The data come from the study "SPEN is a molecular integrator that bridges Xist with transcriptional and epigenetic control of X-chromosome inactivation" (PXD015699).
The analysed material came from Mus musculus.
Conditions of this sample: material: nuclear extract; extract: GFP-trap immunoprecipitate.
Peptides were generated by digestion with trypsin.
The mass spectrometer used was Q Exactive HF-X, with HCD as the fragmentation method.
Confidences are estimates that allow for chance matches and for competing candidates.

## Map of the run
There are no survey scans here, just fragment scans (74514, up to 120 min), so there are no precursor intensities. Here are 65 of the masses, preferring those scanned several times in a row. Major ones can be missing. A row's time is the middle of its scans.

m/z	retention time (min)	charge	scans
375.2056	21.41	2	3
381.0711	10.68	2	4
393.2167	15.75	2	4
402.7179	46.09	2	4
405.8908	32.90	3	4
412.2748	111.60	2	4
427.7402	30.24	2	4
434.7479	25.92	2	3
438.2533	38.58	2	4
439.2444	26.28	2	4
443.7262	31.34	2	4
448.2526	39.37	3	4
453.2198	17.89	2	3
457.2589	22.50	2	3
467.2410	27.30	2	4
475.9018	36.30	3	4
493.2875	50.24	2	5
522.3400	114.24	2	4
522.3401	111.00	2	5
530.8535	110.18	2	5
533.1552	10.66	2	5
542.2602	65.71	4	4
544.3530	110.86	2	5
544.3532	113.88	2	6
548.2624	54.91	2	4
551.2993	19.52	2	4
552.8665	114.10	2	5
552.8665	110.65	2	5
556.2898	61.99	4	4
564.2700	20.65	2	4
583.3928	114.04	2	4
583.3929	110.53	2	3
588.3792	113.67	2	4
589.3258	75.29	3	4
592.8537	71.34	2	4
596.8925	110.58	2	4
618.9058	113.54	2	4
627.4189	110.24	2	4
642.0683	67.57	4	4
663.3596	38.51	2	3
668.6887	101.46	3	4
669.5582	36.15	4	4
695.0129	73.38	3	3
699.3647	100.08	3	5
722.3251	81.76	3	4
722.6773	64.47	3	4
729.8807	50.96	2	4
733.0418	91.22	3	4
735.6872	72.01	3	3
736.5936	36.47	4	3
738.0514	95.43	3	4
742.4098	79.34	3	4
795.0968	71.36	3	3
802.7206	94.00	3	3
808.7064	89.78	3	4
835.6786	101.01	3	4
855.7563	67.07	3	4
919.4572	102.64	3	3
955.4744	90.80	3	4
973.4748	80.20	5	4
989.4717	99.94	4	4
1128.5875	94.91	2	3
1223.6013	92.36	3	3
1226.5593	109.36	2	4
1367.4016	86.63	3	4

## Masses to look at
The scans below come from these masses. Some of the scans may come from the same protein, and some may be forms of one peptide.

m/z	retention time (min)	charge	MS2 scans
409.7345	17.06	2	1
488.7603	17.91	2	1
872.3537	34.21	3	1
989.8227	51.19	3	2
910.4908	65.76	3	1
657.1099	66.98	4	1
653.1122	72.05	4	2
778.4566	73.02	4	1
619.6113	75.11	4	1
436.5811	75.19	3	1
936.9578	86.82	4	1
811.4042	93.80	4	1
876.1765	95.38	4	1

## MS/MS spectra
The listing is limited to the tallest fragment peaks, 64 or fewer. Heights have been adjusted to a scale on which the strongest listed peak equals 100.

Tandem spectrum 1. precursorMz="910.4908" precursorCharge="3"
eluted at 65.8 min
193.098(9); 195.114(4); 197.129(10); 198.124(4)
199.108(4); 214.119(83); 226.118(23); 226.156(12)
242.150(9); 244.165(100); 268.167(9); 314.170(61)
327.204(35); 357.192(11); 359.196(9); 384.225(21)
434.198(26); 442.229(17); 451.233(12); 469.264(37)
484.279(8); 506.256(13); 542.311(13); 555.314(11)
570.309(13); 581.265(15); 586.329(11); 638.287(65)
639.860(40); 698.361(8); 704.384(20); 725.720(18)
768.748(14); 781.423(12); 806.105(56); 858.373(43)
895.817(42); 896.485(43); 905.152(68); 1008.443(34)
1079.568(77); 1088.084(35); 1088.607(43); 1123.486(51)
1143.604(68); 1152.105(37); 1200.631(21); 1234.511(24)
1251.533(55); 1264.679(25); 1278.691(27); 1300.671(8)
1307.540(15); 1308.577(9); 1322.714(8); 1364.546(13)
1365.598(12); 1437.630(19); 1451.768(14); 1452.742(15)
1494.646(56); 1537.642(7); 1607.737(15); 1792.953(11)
Call: LAEIGAPIQGSREELVERLQTYTR [fairly confident, 90%]
Protein: Splicing factor 3B subunit 2 (Sf3b2, Q3UJB0)
Peak assignments:
193.098(9) (?); 195.114(4) (?); 197.129(10) (?); 198.124(4) (?)
199.108(4) (?); 214.119(83) (?); 226.118(23) (internal GAP); 226.156(12) (?)
242.150(9) (internal IGA); 244.165(100) (?); 268.167(9) (?); 314.170(61) (b3)
327.204(35) (?); 357.192(11) (?); 359.196(9) (?); 384.225(21) (?)
434.198(26) (?); 442.229(17) (?); 451.233(12) (?); 469.264(37) (y7++)
484.279(8) (b5); 506.256(13) (?); 542.311(13) (?); 555.314(11) (b6)
570.309(13) (?); 581.265(15) (?); 586.329(11) (?); 638.287(65) (?)
639.860(40) (y10++); 698.361(8) (?); 704.384(20) (y11++); 725.720(18) (?)
768.748(14) (?); 781.423(12) (y6); 806.105(56) (y21+++); 858.373(43) (?)
895.817(42) (?); 896.485(43) (?); 905.152(68) (?); 1008.443(34) (?)
1079.568(77) (y18-NH3++); 1088.084(35) (y18++); 1088.607(43) (?); 1123.486(51) (?)
1143.604(68) (y20-NH3++); 1152.105(37) (y20++); 1200.631(21) (?); 1234.511(24) (?)
1251.533(55) (?); 1264.679(25) (y22-NH3++); 1278.691(27) (y10); 1300.671(8) (?)
1307.540(15) (?); 1308.577(9) (?); 1322.714(8) (b13); 1364.546(13) (?)
1365.598(12) (?); 1437.630(19) (?); 1451.768(14) (b14); 1452.742(15) (?)
1494.646(56) (?); 1537.642(7) (?); 1607.737(15) (?); 1792.953(11) (b17)

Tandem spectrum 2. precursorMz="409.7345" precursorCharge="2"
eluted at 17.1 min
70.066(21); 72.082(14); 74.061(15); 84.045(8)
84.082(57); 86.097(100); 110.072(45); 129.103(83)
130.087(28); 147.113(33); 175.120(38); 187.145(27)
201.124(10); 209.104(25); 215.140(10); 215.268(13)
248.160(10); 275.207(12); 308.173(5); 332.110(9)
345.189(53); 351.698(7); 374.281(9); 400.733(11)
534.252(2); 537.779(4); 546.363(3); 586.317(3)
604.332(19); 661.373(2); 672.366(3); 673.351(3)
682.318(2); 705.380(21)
Call: LTDDVKK [confident, 99%]
Protein: Splicing factor 3B subunit 2 (Sf3b2, Q3UJB0)
Peak assignments:
70.066(21) (?); 72.082(14) (V immonium); 74.061(15) (T immonium); 84.045(8) (?)
84.082(57) (K-NH3 immonium); 86.097(100) (L/I immonium); 110.072(45) (?); 129.103(83) (y1-H2O)
130.087(28) (y1-NH3); 147.113(33) (y1); 175.120(38) (?); 187.145(27) (a2)
201.124(10) (?); 209.104(25) (?); 215.140(10) (b2); 215.268(13) (?)
248.160(10) (?); 275.207(12) (y2); 308.173(5) (?); 332.110(9) (internal TDD)
345.189(53) (?); 351.698(7) (?); 374.281(9) (y3); 400.733(11) (parent-H2O++)
534.252(2) (?); 537.779(4) (?); 546.363(3) (?); 586.317(3) (y5-H2O)
604.332(19) (y5); 661.373(2) (?); 672.366(3) (?); 673.351(3) (?)
682.318(2) (?); 705.380(21) (y6)

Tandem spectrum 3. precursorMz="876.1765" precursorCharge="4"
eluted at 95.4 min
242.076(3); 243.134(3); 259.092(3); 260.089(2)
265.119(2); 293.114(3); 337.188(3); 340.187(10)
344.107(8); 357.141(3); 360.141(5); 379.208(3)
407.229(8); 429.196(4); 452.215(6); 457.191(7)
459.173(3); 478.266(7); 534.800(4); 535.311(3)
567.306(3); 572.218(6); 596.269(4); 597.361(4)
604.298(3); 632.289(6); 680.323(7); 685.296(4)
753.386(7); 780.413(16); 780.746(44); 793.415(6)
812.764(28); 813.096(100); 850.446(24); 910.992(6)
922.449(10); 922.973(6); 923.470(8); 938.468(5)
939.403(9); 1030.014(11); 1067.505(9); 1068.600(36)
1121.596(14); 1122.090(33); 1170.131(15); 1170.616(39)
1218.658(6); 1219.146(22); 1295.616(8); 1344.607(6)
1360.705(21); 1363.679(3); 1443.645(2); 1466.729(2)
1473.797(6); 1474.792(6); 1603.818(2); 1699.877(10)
Call: GSDPPAADVEIEYVTEEPEIYEPNFIFFKR [fairly confident, 90%]
Protein: Splicing factor 3B subunit 2 (Sf3b2, Q3UJB0)
Peak assignments:
242.076(3) (b3-H2O); 243.134(3) (?); 259.092(3) (?); 260.089(2) (b3)
265.119(2) (?); 293.114(3) (?); 337.188(3) (internal PPAA); 340.187(10) (internal PEI)
344.107(8) (?); 357.141(3) (b4); 360.141(5) (internal TEE); 379.208(3) (?)
407.229(8) (?); 429.196(4) (?); 452.215(6) (internal PPAAD); 457.191(7) (internal TEEP)
459.173(3) (?); 478.266(7) (?); 534.800(4) (y8++); 535.311(3) (?)
567.306(3) (y13+++); 572.218(6) (?); 596.269(4) (b7); 597.361(4) (y4)
604.298(3) (?); 632.289(6) (internal PEIYE); 680.323(7) (?); 685.296(4) (?)
753.386(7) (?); 780.413(16) (?); 780.746(44) (?); 793.415(6) (y12-NH3++)
812.764(28) (?); 813.096(100) (?); 850.446(24) (y13++); 910.992(6) (?)
922.449(10) (?); 922.973(6) (?); 923.470(8) (?); 938.468(5) (?)
939.403(9) (b10); 1030.014(11) (y16++); 1067.505(9) (?); 1068.600(36) (y8)
1121.596(14) (?); 1122.090(33) (?); 1170.131(15) (?); 1170.616(39) (?)
1218.658(6) (?); 1219.146(22) (?); 1295.616(8) (?); 1344.607(6) (b13)
1360.705(21) (y10); 1363.679(3) (?); 1443.645(2) (b14); 1466.729(2) (?)
1473.797(6) (y11); 1474.792(6) (y11 13C); 1603.818(2) (?); 1699.877(10) (y13)

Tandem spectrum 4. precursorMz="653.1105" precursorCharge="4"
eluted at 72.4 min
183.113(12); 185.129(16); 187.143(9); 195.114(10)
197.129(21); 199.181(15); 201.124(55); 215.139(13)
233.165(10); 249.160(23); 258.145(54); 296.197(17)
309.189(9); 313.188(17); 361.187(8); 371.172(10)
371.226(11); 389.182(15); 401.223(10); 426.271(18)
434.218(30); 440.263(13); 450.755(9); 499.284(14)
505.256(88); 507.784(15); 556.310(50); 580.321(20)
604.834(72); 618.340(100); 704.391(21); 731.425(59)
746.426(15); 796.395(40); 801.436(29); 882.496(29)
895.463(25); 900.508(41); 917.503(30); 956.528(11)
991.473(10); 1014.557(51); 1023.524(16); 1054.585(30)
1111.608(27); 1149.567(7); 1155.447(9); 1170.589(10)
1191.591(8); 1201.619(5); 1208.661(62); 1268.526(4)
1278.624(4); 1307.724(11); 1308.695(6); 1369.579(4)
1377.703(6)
Call: ISLGMPVGPNAHKVPPPWLIAMQR [confident, 99%]
Protein: Splicing factor 3B subunit 2 (Sf3b2, Q3UJB0)
Peak assignments:
183.113(12) (b2-H2O); 185.129(16) (internal IA); 187.143(9) (?); 195.114(10) (internal PP)
197.129(21) (internal PV); 199.181(15) (?); 201.124(55) (b2); 215.139(13) (?)
233.165(10) (?); 249.160(23) (?); 258.145(54) (internal SLG); 296.197(17) (b3-H2O)
309.189(9) (?); 313.188(17) (?); 361.187(8) (?); 371.172(10) (?)
371.226(11) (b4); 389.182(15) (?); 401.223(10) (?); 426.271(18) (?)
434.218(30) (y3); 440.263(13) (?); 450.755(9) (?); 499.284(14) (?)
505.256(88) (y4); 507.784(15) (y8++); 556.310(50) (y9++); 580.321(20) (?)
604.834(72) (y10++); 618.340(100) (y5); 704.391(21) (?); 731.425(59) (y6)
746.426(15) (?); 796.395(40) (?); 801.436(29) (?); 882.496(29) (?)
895.463(25) (?); 900.508(41) (?); 917.503(30) (y7); 956.528(11) (y17++)
991.473(10) (?); 1014.557(51) (y8); 1023.524(16) (?); 1054.585(30) (y19++)
1111.608(27) (y9); 1149.567(7) (?); 1155.447(9) (?); 1170.589(10) (?)
1191.591(8) (?); 1201.619(5) (?); 1208.661(62) (y10); 1268.526(4) (?)
1278.624(4) (?); 1307.724(11) (y11); 1308.695(6) (?); 1369.579(4) (?)
1377.703(6) (?)

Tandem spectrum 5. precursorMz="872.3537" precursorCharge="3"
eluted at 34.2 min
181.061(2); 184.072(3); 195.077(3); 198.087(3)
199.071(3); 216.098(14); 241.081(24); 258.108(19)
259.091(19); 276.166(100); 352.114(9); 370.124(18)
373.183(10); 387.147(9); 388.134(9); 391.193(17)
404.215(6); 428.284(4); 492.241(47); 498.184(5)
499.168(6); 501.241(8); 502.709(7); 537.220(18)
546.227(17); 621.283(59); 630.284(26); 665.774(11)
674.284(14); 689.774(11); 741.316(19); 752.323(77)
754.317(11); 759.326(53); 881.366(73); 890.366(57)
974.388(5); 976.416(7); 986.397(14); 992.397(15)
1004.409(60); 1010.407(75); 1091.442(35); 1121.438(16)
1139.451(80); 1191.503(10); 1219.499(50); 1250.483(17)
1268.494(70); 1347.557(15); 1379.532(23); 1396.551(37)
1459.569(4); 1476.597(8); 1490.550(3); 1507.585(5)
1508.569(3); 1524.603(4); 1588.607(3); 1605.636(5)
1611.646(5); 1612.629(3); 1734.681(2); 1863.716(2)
Call: ESRQEEMNSQQEEEEMETDTR [confident, 99%]
Protein: Splicing factor 3B subunit 2 (Sf3b2, Q3UJB0)
Peak assignments:
181.061(2) (?); 184.072(3) (?); 195.077(3) (?); 198.087(3) (internal SQ-H2O)
199.071(3) (b2-H2O); 216.098(14) (internal SQ); 241.081(24) (internal EE-H2O); 258.108(19) (internal QE)
259.091(19) (internal EE); 276.166(100) (y2); 352.114(9) (?); 370.124(18) (internal EEE-H2O)
373.183(10) (b3); 387.147(9) (?); 388.134(9) (internal EEE); 391.193(17) (y3)
404.215(6) (?); 428.284(4) (?); 492.241(47) (y4); 498.184(5) (?)
499.168(6) (?); 501.241(8) (b4); 502.709(7) (b8++); 537.220(18) (b9-H2O++)
546.227(17) (b9++); 621.283(59) (y5); 630.284(26) (b5); 665.774(11) (b11-NH3++)
674.284(14) (b11++); 689.774(11) (y11-H2O++); 741.316(19) (b6-H2O); 752.323(77) (y6)
754.317(11) (?); 759.326(53) (b6); 881.366(73) (y7); 890.366(57) (b7)
974.388(5) (?); 976.416(7) (a8); 986.397(14) (b8-H2O); 992.397(15) (y8-H2O)
1004.409(60) (b8); 1010.407(75) (y8); 1091.442(35) (b9); 1121.438(16) (y9-H2O)
1139.451(80) (y9); 1191.503(10) (a10); 1219.499(50) (b10); 1250.483(17) (y10-H2O)
1268.494(70) (y10); 1347.557(15) (b11); 1379.532(23) (y11-NH3); 1396.551(37) (y11)
1459.569(4) (b12-NH3); 1476.597(8) (b12); 1490.550(3) (?); 1507.585(5) (y12-NH3)
1508.569(3) (?); 1524.603(4) (y12); 1588.607(3) (b13-NH3); 1605.636(5) (b13)
1611.646(5) (y13); 1612.629(3) (?); 1734.681(2) (b14); 1863.716(2) (b15)

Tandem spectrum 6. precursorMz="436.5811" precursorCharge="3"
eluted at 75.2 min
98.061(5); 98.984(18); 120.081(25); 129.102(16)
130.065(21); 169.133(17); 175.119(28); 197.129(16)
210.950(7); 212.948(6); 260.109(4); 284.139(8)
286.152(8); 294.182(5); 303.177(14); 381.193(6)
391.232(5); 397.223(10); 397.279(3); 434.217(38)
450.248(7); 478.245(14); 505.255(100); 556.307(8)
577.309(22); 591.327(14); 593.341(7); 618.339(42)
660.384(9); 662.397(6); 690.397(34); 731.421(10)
Against scan 4, the neutral mass is about 1301.69 Da lighter. The peaks in common include scan 4's y3, y4, y5, y6 and y9++.
Call: VPPPWLIAMQR [confident, 99%]
Protein: Splicing factor 3B subunit 2 (Sf3b2, Q3UJB0)
Peak assignments:
98.061(5) (?); 98.984(18) (?); 120.081(25) (?); 129.102(16) (?)
130.065(21) (?); 169.133(17) (a2); 175.119(28) (y1); 197.129(16) (b2)
210.950(7) (?); 212.948(6) (?); 260.109(4) (?); 284.139(8) (internal PW)
286.152(8) (y2-NH3); 294.182(5) (b3); 303.177(14) (y2); 381.193(6) (internal PPW)
391.232(5) (b4); 397.223(10) (internal PWL); 397.279(3) (?); 434.217(38) (y3)
450.248(7) (?); 478.245(14) (internal PPPW); 505.255(100) (y4); 556.307(8) (y9++)
577.309(22) (b5); 591.327(14) (internal PPPWL); 593.341(7) (?); 618.339(42) (y5)
660.384(9) (?); 662.397(6) (a6); 690.397(34) (b6); 731.421(10) (y6)

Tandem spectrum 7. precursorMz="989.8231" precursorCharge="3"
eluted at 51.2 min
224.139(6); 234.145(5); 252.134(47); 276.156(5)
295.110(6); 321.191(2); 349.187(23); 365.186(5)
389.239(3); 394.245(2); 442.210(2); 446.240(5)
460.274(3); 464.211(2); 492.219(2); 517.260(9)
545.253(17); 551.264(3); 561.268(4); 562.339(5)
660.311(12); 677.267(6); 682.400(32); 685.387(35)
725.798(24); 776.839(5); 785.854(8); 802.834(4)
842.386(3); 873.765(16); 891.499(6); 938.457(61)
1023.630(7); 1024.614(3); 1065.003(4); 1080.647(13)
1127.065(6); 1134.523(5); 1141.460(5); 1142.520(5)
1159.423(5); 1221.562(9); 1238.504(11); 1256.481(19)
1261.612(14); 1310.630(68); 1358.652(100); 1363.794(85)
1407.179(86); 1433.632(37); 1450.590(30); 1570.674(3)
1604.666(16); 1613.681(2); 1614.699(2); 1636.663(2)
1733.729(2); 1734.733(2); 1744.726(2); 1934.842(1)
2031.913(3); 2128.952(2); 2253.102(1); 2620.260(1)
Call: GPPPPPGDENREMDDPSVGPKIPQALEK [fairly confident, 90%]
Protein: Splicing factor 3B subunit 2 (Sf3b2, Q3UJB0)
Peak assignments:
224.139(6) (a3); 234.145(5) (?); 252.134(47) (b3); 276.156(5) (y2)
295.110(6) (?); 321.191(2) (a4); 349.187(23) (b4); 365.186(5) (?)
389.239(3) (y3); 394.245(2) (?); 442.210(2) (?); 446.240(5) (b5)
460.274(3) (y4); 464.211(2) (internal PPPGD); 492.219(2) (?); 517.260(9) (?)
545.253(17) (?); 551.264(3) (?); 561.268(4) (internal PPPPGD); 562.339(5) (?)
660.311(12) (?); 677.267(6) (?); 682.400(32) (y13++); 685.387(35) (y6)
725.798(24) (?); 776.839(5) (?); 785.854(8) (?); 802.834(4) (b15++)
842.386(3) (?); 873.765(16) (?); 891.499(6) (?); 938.457(61) (y26+++)
1023.630(7) (y9); 1024.614(3) (?); 1065.003(4) (?); 1080.647(13) (y10)
1127.065(6) (y20++); 1134.523(5) (?); 1141.460(5) (?); 1142.520(5) (?)
1159.423(5) (?); 1221.562(9) (?); 1238.504(11) (?); 1256.481(19) (?)
1261.612(14) (y23++); 1310.630(68) (?); 1358.652(100) (y25++); 1363.794(85) (y13)
1407.179(86) (y26++); 1433.632(37) (?); 1450.590(30) (?); 1570.674(3) (?)
1604.666(16) (b15); 1613.681(2) (?); 1614.699(2) (?); 1636.663(2) (?)
1733.729(2) (?); 1734.733(2) (?); 1744.726(2) (?); 1934.842(1) (?)
2031.913(3) (?); 2128.952(2) (?); 2253.102(1) (y20); 2620.260(1) (?)

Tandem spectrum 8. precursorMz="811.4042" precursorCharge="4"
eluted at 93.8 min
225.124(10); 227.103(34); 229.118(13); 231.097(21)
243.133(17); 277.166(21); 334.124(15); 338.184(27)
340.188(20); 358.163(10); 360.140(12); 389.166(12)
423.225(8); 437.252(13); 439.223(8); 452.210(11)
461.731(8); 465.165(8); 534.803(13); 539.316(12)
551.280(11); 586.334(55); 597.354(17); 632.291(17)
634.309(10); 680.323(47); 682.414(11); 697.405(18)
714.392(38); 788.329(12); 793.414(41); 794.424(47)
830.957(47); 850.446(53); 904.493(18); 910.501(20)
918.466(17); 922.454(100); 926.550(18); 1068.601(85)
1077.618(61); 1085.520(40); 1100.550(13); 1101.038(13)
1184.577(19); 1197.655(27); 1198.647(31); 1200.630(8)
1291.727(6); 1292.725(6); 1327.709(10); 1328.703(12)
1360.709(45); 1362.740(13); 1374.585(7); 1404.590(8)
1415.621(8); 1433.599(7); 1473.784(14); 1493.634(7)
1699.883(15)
Against scan 3, this peptide measures about 259.09 Da lighter. Recurring here: scan 3's y4, y8, y8++, y10, y11, y13 and y13++. Moved by the same mass: scan 3's b10 to 680.323 (b7 here), b13 to 1085.520 (b10 here), b14 to 1184.577 (b11 here).
Call: PPAADVEIEYVTEEPEIYEPNFIFFKR [confident, 99%]
Protein: Splicing factor 3B subunit 2 (Sf3b2, Q3UJB0)
Peak assignments:
225.124(10) (?); 227.103(34) (?); 229.118(13) (?); 231.097(21) (?)
243.133(17) (?); 277.166(21) (?); 334.124(15) (?); 338.184(27) (?)
340.188(20) (internal PEI); 358.163(10) (?); 360.140(12) (internal TEE); 389.166(12) (?)
423.225(8) (?); 437.252(13) (?); 439.223(8) (?); 452.210(11) (b5)
461.731(8) (?); 465.165(8) (?); 534.803(13) (y8++); 539.316(12) (?)
551.280(11) (b6); 586.334(55) (?); 597.354(17) (y4); 632.291(17) (internal PEIYE)
634.309(10) (?); 680.323(47) (b7); 682.414(11) (?); 697.405(18) (?)
714.392(38) (?); 788.329(12) (?); 793.414(41) (b8); 794.424(47) (?)
830.957(47) (?); 850.446(53) (y13++); 904.493(18) (?); 910.501(20) (?)
918.466(17) (?); 922.454(100) (b9); 926.550(18) (?); 1068.601(85) (y8)
1077.618(61) (?); 1085.520(40) (b10); 1100.550(13) (?); 1101.038(13) (?)
1184.577(19) (b11); 1197.655(27) (y9); 1198.647(31) (?); 1200.630(8) (?)
1291.727(6) (?); 1292.725(6) (?); 1327.709(10) (?); 1328.703(12) (?)
1360.709(45) (y10); 1362.740(13) (?); 1374.585(7) (?); 1404.590(8) (?)
1415.621(8) (?); 1433.599(7) (?); 1473.784(14) (y11); 1493.634(7) (?)
1699.883(15) (y13)

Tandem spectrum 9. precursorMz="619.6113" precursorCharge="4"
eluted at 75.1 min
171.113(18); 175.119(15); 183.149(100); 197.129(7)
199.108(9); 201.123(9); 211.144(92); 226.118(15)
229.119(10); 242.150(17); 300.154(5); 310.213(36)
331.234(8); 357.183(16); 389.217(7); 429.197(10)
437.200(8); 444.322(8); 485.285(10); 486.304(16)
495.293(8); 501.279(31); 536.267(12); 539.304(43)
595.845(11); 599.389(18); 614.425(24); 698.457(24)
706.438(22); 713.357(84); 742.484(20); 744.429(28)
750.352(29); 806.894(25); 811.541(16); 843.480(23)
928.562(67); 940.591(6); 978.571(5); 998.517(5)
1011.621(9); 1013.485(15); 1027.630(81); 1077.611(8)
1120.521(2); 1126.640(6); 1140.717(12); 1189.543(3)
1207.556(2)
Call: VAAPVGPVVPTPTVLPMGAPVPRPR [fairly confident, 90%]
Protein: Splicing factor 3B subunit 2 (Sf3b2, Q3UJB0)
Peak assignments:
171.113(18) (b2); 175.119(15) (y1); 183.149(100) (?); 197.129(7) (?)
199.108(9) (?); 201.123(9) (?); 211.144(92) (?); 226.118(15) (?)
229.119(10) (?); 242.150(17) (b3); 300.154(5) (?); 310.213(36) (?)
331.234(8) (?); 357.183(16) (?); 389.217(7) (?); 429.197(10) (?)
437.200(8) (?); 444.322(8) (?); 485.285(10) (?); 486.304(16) (?)
495.293(8) (b6); 501.279(31) (?); 536.267(12) (?); 539.304(43) (y10++)
595.845(11) (y11++); 599.389(18) (?); 614.425(24) (?); 698.457(24) (?)
706.438(22) (?); 713.357(84) (?); 742.484(20) (?); 744.429(28) (y14++)
750.352(29) (?); 806.894(25) (?); 811.541(16) (?); 843.480(23) (y16++)
928.562(67) (?); 940.591(6) (?); 978.571(5) (?); 998.517(5) (?)
1011.621(9) (?); 1013.485(15) (?); 1027.630(81) (?); 1077.611(8) (?)
1120.521(2) (?); 1126.640(6) (?); 1140.717(12) (?); 1189.543(3) (?)
1207.556(2) (?)
Looks chimeric with: IDAELVLPTIR/2 at m/z 620.37, with b2 229.119, b3 300.154, b4 429.197, y4 486.304, y5 599.389, y6 698.457, y7 811.541, y9 1011.621

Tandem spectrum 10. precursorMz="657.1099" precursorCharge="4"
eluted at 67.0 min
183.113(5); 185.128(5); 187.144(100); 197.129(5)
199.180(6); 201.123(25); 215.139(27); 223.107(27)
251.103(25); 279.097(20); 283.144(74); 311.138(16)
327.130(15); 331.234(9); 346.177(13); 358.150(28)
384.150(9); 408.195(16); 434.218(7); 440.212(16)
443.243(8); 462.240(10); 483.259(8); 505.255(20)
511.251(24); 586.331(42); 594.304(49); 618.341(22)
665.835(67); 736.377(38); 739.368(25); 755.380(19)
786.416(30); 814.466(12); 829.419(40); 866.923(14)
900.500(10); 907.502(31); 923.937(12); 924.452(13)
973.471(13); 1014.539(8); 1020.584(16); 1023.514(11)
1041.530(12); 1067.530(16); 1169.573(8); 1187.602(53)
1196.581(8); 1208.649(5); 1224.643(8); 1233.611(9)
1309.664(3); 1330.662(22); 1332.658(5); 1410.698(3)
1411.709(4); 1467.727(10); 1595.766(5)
Compared with scan 4, the neutral mass is about 16.00 Da heavier. Shared peaks include scan 4's b2, y3, y4, y5 and y10.
Call: ISLGM(ox)PVGPNAHKVPPPWLIAMQR [fairly confident, 90%]
Protein: Splicing factor 3B subunit 2 (Sf3b2, Q3UJB0)
Peak assignments:
183.113(5) (b2-H2O); 185.128(5) (?); 187.144(100) (?); 197.129(5) (?)
199.180(6) (?); 201.123(25) (b2); 215.139(27) (?); 223.107(27) (?)
251.103(25) (?); 279.097(20) (?); 283.144(74) (?); 311.138(16) (?)
327.130(15) (?); 331.234(9) (?); 346.177(13) (?); 358.150(28) (?)
384.150(9) (?); 408.195(16) (?); 434.218(7) (y3); 440.212(16) (?)
443.243(8) (?); 462.240(10) (?); 483.259(8) (?); 505.255(20) (y4)
511.251(24) (?); 586.331(42) (?); 594.304(49) (?); 618.341(22) (y5)
665.835(67) (?); 736.377(38) (?); 739.368(25) (?); 755.380(19) (?)
786.416(30) (?); 814.466(12) (?); 829.419(40) (?); 866.923(14) (?)
900.500(10) (?); 907.502(31) (?); 923.937(12) (?); 924.452(13) (?)
973.471(13) (?); 1014.539(8) (?); 1020.584(16) (?); 1023.514(11) (?)
1041.530(12) (?); 1067.530(16) (?); 1169.573(8) (?); 1187.602(53) (?)
1196.581(8) (?); 1208.649(5) (y10); 1224.643(8) (?); 1233.611(9) (?)
1309.664(3) (?); 1330.662(22) (?); 1332.658(5) (?); 1410.698(3) (?)
1411.709(4) (?); 1467.727(10) (?); 1595.766(5) (?)

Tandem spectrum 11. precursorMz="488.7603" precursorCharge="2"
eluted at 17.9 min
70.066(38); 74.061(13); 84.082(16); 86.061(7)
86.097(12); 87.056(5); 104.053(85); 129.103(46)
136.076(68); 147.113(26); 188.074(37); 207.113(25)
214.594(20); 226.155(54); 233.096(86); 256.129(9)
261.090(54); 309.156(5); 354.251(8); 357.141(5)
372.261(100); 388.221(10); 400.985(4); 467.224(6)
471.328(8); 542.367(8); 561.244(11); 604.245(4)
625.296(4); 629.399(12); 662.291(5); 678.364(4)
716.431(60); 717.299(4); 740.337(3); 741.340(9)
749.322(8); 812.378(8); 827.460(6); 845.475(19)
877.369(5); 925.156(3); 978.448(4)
Call: MESSAVPKK [confident, 99%]
Protein: Splicing factor 3B subunit 2 (Sf3b2, Q3UJB0)
Peak assignments:
70.066(38) (P immonium); 74.061(13) (?); 84.082(16) (K-NH3 immonium); 86.061(7) (?)
86.097(12) (?); 87.056(5) (?); 104.053(85) (M immonium); 129.103(46) (y1-H2O)
136.076(68) (?); 147.113(26) (y1); 188.074(37) (?); 207.113(25) (?)
214.594(20) (?); 226.155(54) (internal PK); 233.096(86) (a2); 256.129(9) (?)
261.090(54) (b2); 309.156(5) (?); 354.251(8) (y3-H2O); 357.141(5) (?)
372.261(100) (y3); 388.221(10) (?); 400.985(4) (?); 467.224(6) (?)
471.328(8) (y4); 542.367(8) (y5); 561.244(11) (?); 604.245(4) (?)
625.296(4) (?); 629.399(12) (y6); 662.291(5) (?); 678.364(4) (?)
716.431(60) (y7); 717.299(4) (?); 740.337(3) (?); 741.340(9) (?)
749.322(8) (?); 812.378(8) (?); 827.460(6) (y8-H2O); 845.475(19) (y8)
877.369(5) (?); 925.156(3) (?); 978.448(4) (?)
Looks chimeric with: GTPASATGASTSSHCK/3 at m/z 488.22, with b3 256.129, y5 561.244, y6 662.291, y7 749.322

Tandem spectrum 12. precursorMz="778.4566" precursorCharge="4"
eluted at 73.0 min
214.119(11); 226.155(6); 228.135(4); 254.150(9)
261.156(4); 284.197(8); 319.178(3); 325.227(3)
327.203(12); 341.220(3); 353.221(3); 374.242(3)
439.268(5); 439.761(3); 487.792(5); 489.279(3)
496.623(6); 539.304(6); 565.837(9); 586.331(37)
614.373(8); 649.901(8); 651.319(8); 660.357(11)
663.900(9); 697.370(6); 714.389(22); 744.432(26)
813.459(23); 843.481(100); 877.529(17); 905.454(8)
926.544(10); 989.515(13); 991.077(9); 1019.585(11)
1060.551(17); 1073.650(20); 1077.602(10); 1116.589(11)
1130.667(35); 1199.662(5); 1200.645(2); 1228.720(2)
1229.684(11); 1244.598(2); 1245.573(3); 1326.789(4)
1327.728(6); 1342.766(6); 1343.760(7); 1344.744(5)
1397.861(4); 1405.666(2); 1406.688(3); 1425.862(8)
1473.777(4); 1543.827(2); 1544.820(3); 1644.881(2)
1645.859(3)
Call: TPLGPR(me)VAAPVGPVVPTPTVLPMGAPVPRPR [doubtful, 35%]
Protein: Splicing factor 3B subunit 2 (Sf3b2, Q3UJB0), if the peptide is right
Peak assignments:
214.119(11) (?); 226.155(6) (?); 228.135(4) (?); 254.150(9) (internal PVG)
261.156(4) (?); 284.197(8) (a3); 319.178(3) (?); 325.227(3) (?)
327.203(12) (?); 341.220(3) (?); 353.221(3) (internal VGPV); 374.242(3) (?)
439.268(5) (b9++); 439.761(3) (?); 487.792(5) (b10++); 489.279(3) (?)
496.623(6) (y14+++); 539.304(6) (y10++); 565.837(9) (b12++); 586.331(37) (?)
614.373(8) (?); 649.901(8) (?); 651.319(8) (?); 660.357(11) (?)
663.900(9) (b14++); 697.370(6) (?); 714.389(22) (?); 744.432(26) (y14++)
813.459(23) (?); 843.481(100) (y16++); 877.529(17) (b9); 905.454(8) (?)
926.544(10) (?); 989.515(13) (?); 991.077(9) (y19++); 1019.585(11) (y20++)
1060.551(17) (?); 1073.650(20) (b11); 1077.602(10) (y10); 1116.589(11) (?)
1130.667(35) (b12); 1199.662(5) (?); 1200.645(2) (?); 1228.720(2) (?)
1229.684(11) (?); 1244.598(2) (?); 1245.573(3) (?); 1326.789(4) (b14)
1327.728(6) (?); 1342.766(6) (?); 1343.760(7) (?); 1344.744(5) (?)
1397.861(4) (a15); 1405.666(2) (?); 1406.688(3) (?); 1425.862(8) (b15)
1473.777(4) (?); 1543.827(2) (?); 1544.820(3) (?); 1644.881(2) (?)
1645.859(3) (?)

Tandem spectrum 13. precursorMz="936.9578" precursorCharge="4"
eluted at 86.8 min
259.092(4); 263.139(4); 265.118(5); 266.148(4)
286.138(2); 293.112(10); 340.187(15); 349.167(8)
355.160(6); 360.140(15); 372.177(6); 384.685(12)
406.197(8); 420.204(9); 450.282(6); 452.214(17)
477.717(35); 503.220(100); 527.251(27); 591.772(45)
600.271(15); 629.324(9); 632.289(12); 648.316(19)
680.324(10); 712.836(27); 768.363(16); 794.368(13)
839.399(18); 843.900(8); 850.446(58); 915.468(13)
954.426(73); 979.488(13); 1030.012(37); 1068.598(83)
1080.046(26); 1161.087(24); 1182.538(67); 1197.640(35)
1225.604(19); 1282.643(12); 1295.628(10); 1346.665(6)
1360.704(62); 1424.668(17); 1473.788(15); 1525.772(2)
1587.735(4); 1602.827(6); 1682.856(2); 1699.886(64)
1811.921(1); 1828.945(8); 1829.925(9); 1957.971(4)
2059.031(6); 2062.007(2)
Relative to scan 3, the neutral mass is about 243.13 Da heavier. Shared peaks include scan 3's y8, y10, y11, y13, y13++ and y16++. Moved by the same mass: scan 3's b3 to 503.220 (b5 here), b4 to 600.271 (b6 here), b7 to 839.399 (b9 here), b10 to 1182.538 (b12 here), b13 to 1587.735 (b15 here).
Call: SRGSDPPAADVEIEYVTEEPEIYEPNFIFFKR [confident, 99%]
Protein: Splicing factor 3B subunit 2 (Sf3b2, Q3UJB0)
Peak assignments:
259.092(4) (internal EE); 263.139(4) (internal YV); 265.118(5) (internal EY-CO); 266.148(4) (internal PPA)
286.138(2) (internal ADV); 293.112(10) (internal EY); 340.187(15) (internal PEI); 349.167(8) (b7++)
355.160(6) (internal PAAD); 360.140(15) (internal TEE); 372.177(6) (internal EIE); 384.685(12) (b8++)
406.197(8) (internal IEY); 420.204(9) (b9++); 450.282(6) (y3); 452.214(17) (internal PPAAD)
477.717(35) (b10++); 503.220(100) (b5); 527.251(27) (b11++); 591.772(45) (b12++)
600.271(15) (b6); 629.324(9) (?); 632.289(12) (internal PEIYE); 648.316(19) (b13++)
680.324(10) (?); 712.836(27) (b14++); 768.363(16) (b8); 794.368(13) (b15++)
839.399(18) (b9); 843.900(8) (b16++); 850.446(58) (y13++); 915.468(13) (?)
954.426(73) (b10); 979.488(13) (y15++); 1030.012(37) (y16++); 1068.598(83) (y8)
1080.046(26) (?); 1161.087(24) (y18++); 1182.538(67) (b12); 1197.640(35) (y9)
1225.604(19) (y19++); 1282.643(12) (?); 1295.628(10) (b13); 1346.665(6) (y21++)
1360.704(62) (y10); 1424.668(17) (b14); 1473.788(15) (y11); 1525.772(2) (?)
1587.735(4) (b15); 1602.827(6) (y12); 1682.856(2) (y13-NH3); 1699.886(64) (y13)
1811.921(1) (?); 1828.945(8) (?); 1829.925(9) (?); 1957.971(4) (y15)
2059.031(6) (y16); 2062.007(2) (?)

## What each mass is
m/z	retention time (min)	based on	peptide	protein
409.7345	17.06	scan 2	LTDDVKK	Sf3b2
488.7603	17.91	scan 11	MESSAVPKK	Sf3b2
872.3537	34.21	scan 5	ESRQEEMNSQQEEEEMETDTR	Sf3b2
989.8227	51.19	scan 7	GPPPPPGDENREMDDPSVGPKIPQALEK	Sf3b2
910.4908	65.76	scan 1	LAEIGAPIQGSREELVERLQTYTR	Sf3b2
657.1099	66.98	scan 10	ISLGM(ox)PVGPNAHKVPPPWLIAMQR	Sf3b2
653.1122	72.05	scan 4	ISLGMPVGPNAHKVPPPWLIAMQR	Sf3b2
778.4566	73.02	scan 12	TPLGPR(me)VAAPVGPVVPTPTVLPMGAPVPRPR (only a guess)	Sf3b2, if the peptide is right
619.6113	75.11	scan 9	VAAPVGPVVPTPTVLPMGAPVPRPR	Sf3b2
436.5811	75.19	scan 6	VPPPWLIAMQR	Sf3b2
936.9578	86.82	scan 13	SRGSDPPAADVEIEYVTEEPEIYEPNFIFFKR	Sf3b2
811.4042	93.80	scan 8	PPAADVEIEYVTEEPEIYEPNFIFFKR	Sf3b2
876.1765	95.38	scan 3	GSDPPAADVEIEYVTEEPEIYEPNFIFFKR	Sf3b2

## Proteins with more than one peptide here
- Scans 1, 2, 3, 4, 5, 6, 7, 8, 9, 10, 11 and 13: 11 peptides of Splicing factor 3B subunit 2 (Sf3b2, Q3UJB0). These scans cover residues 36-59, 206-258, 264-284, 340-371, 378-384, 396-404 and 598-621 of its 878 residues. Scan 12 may belong here too.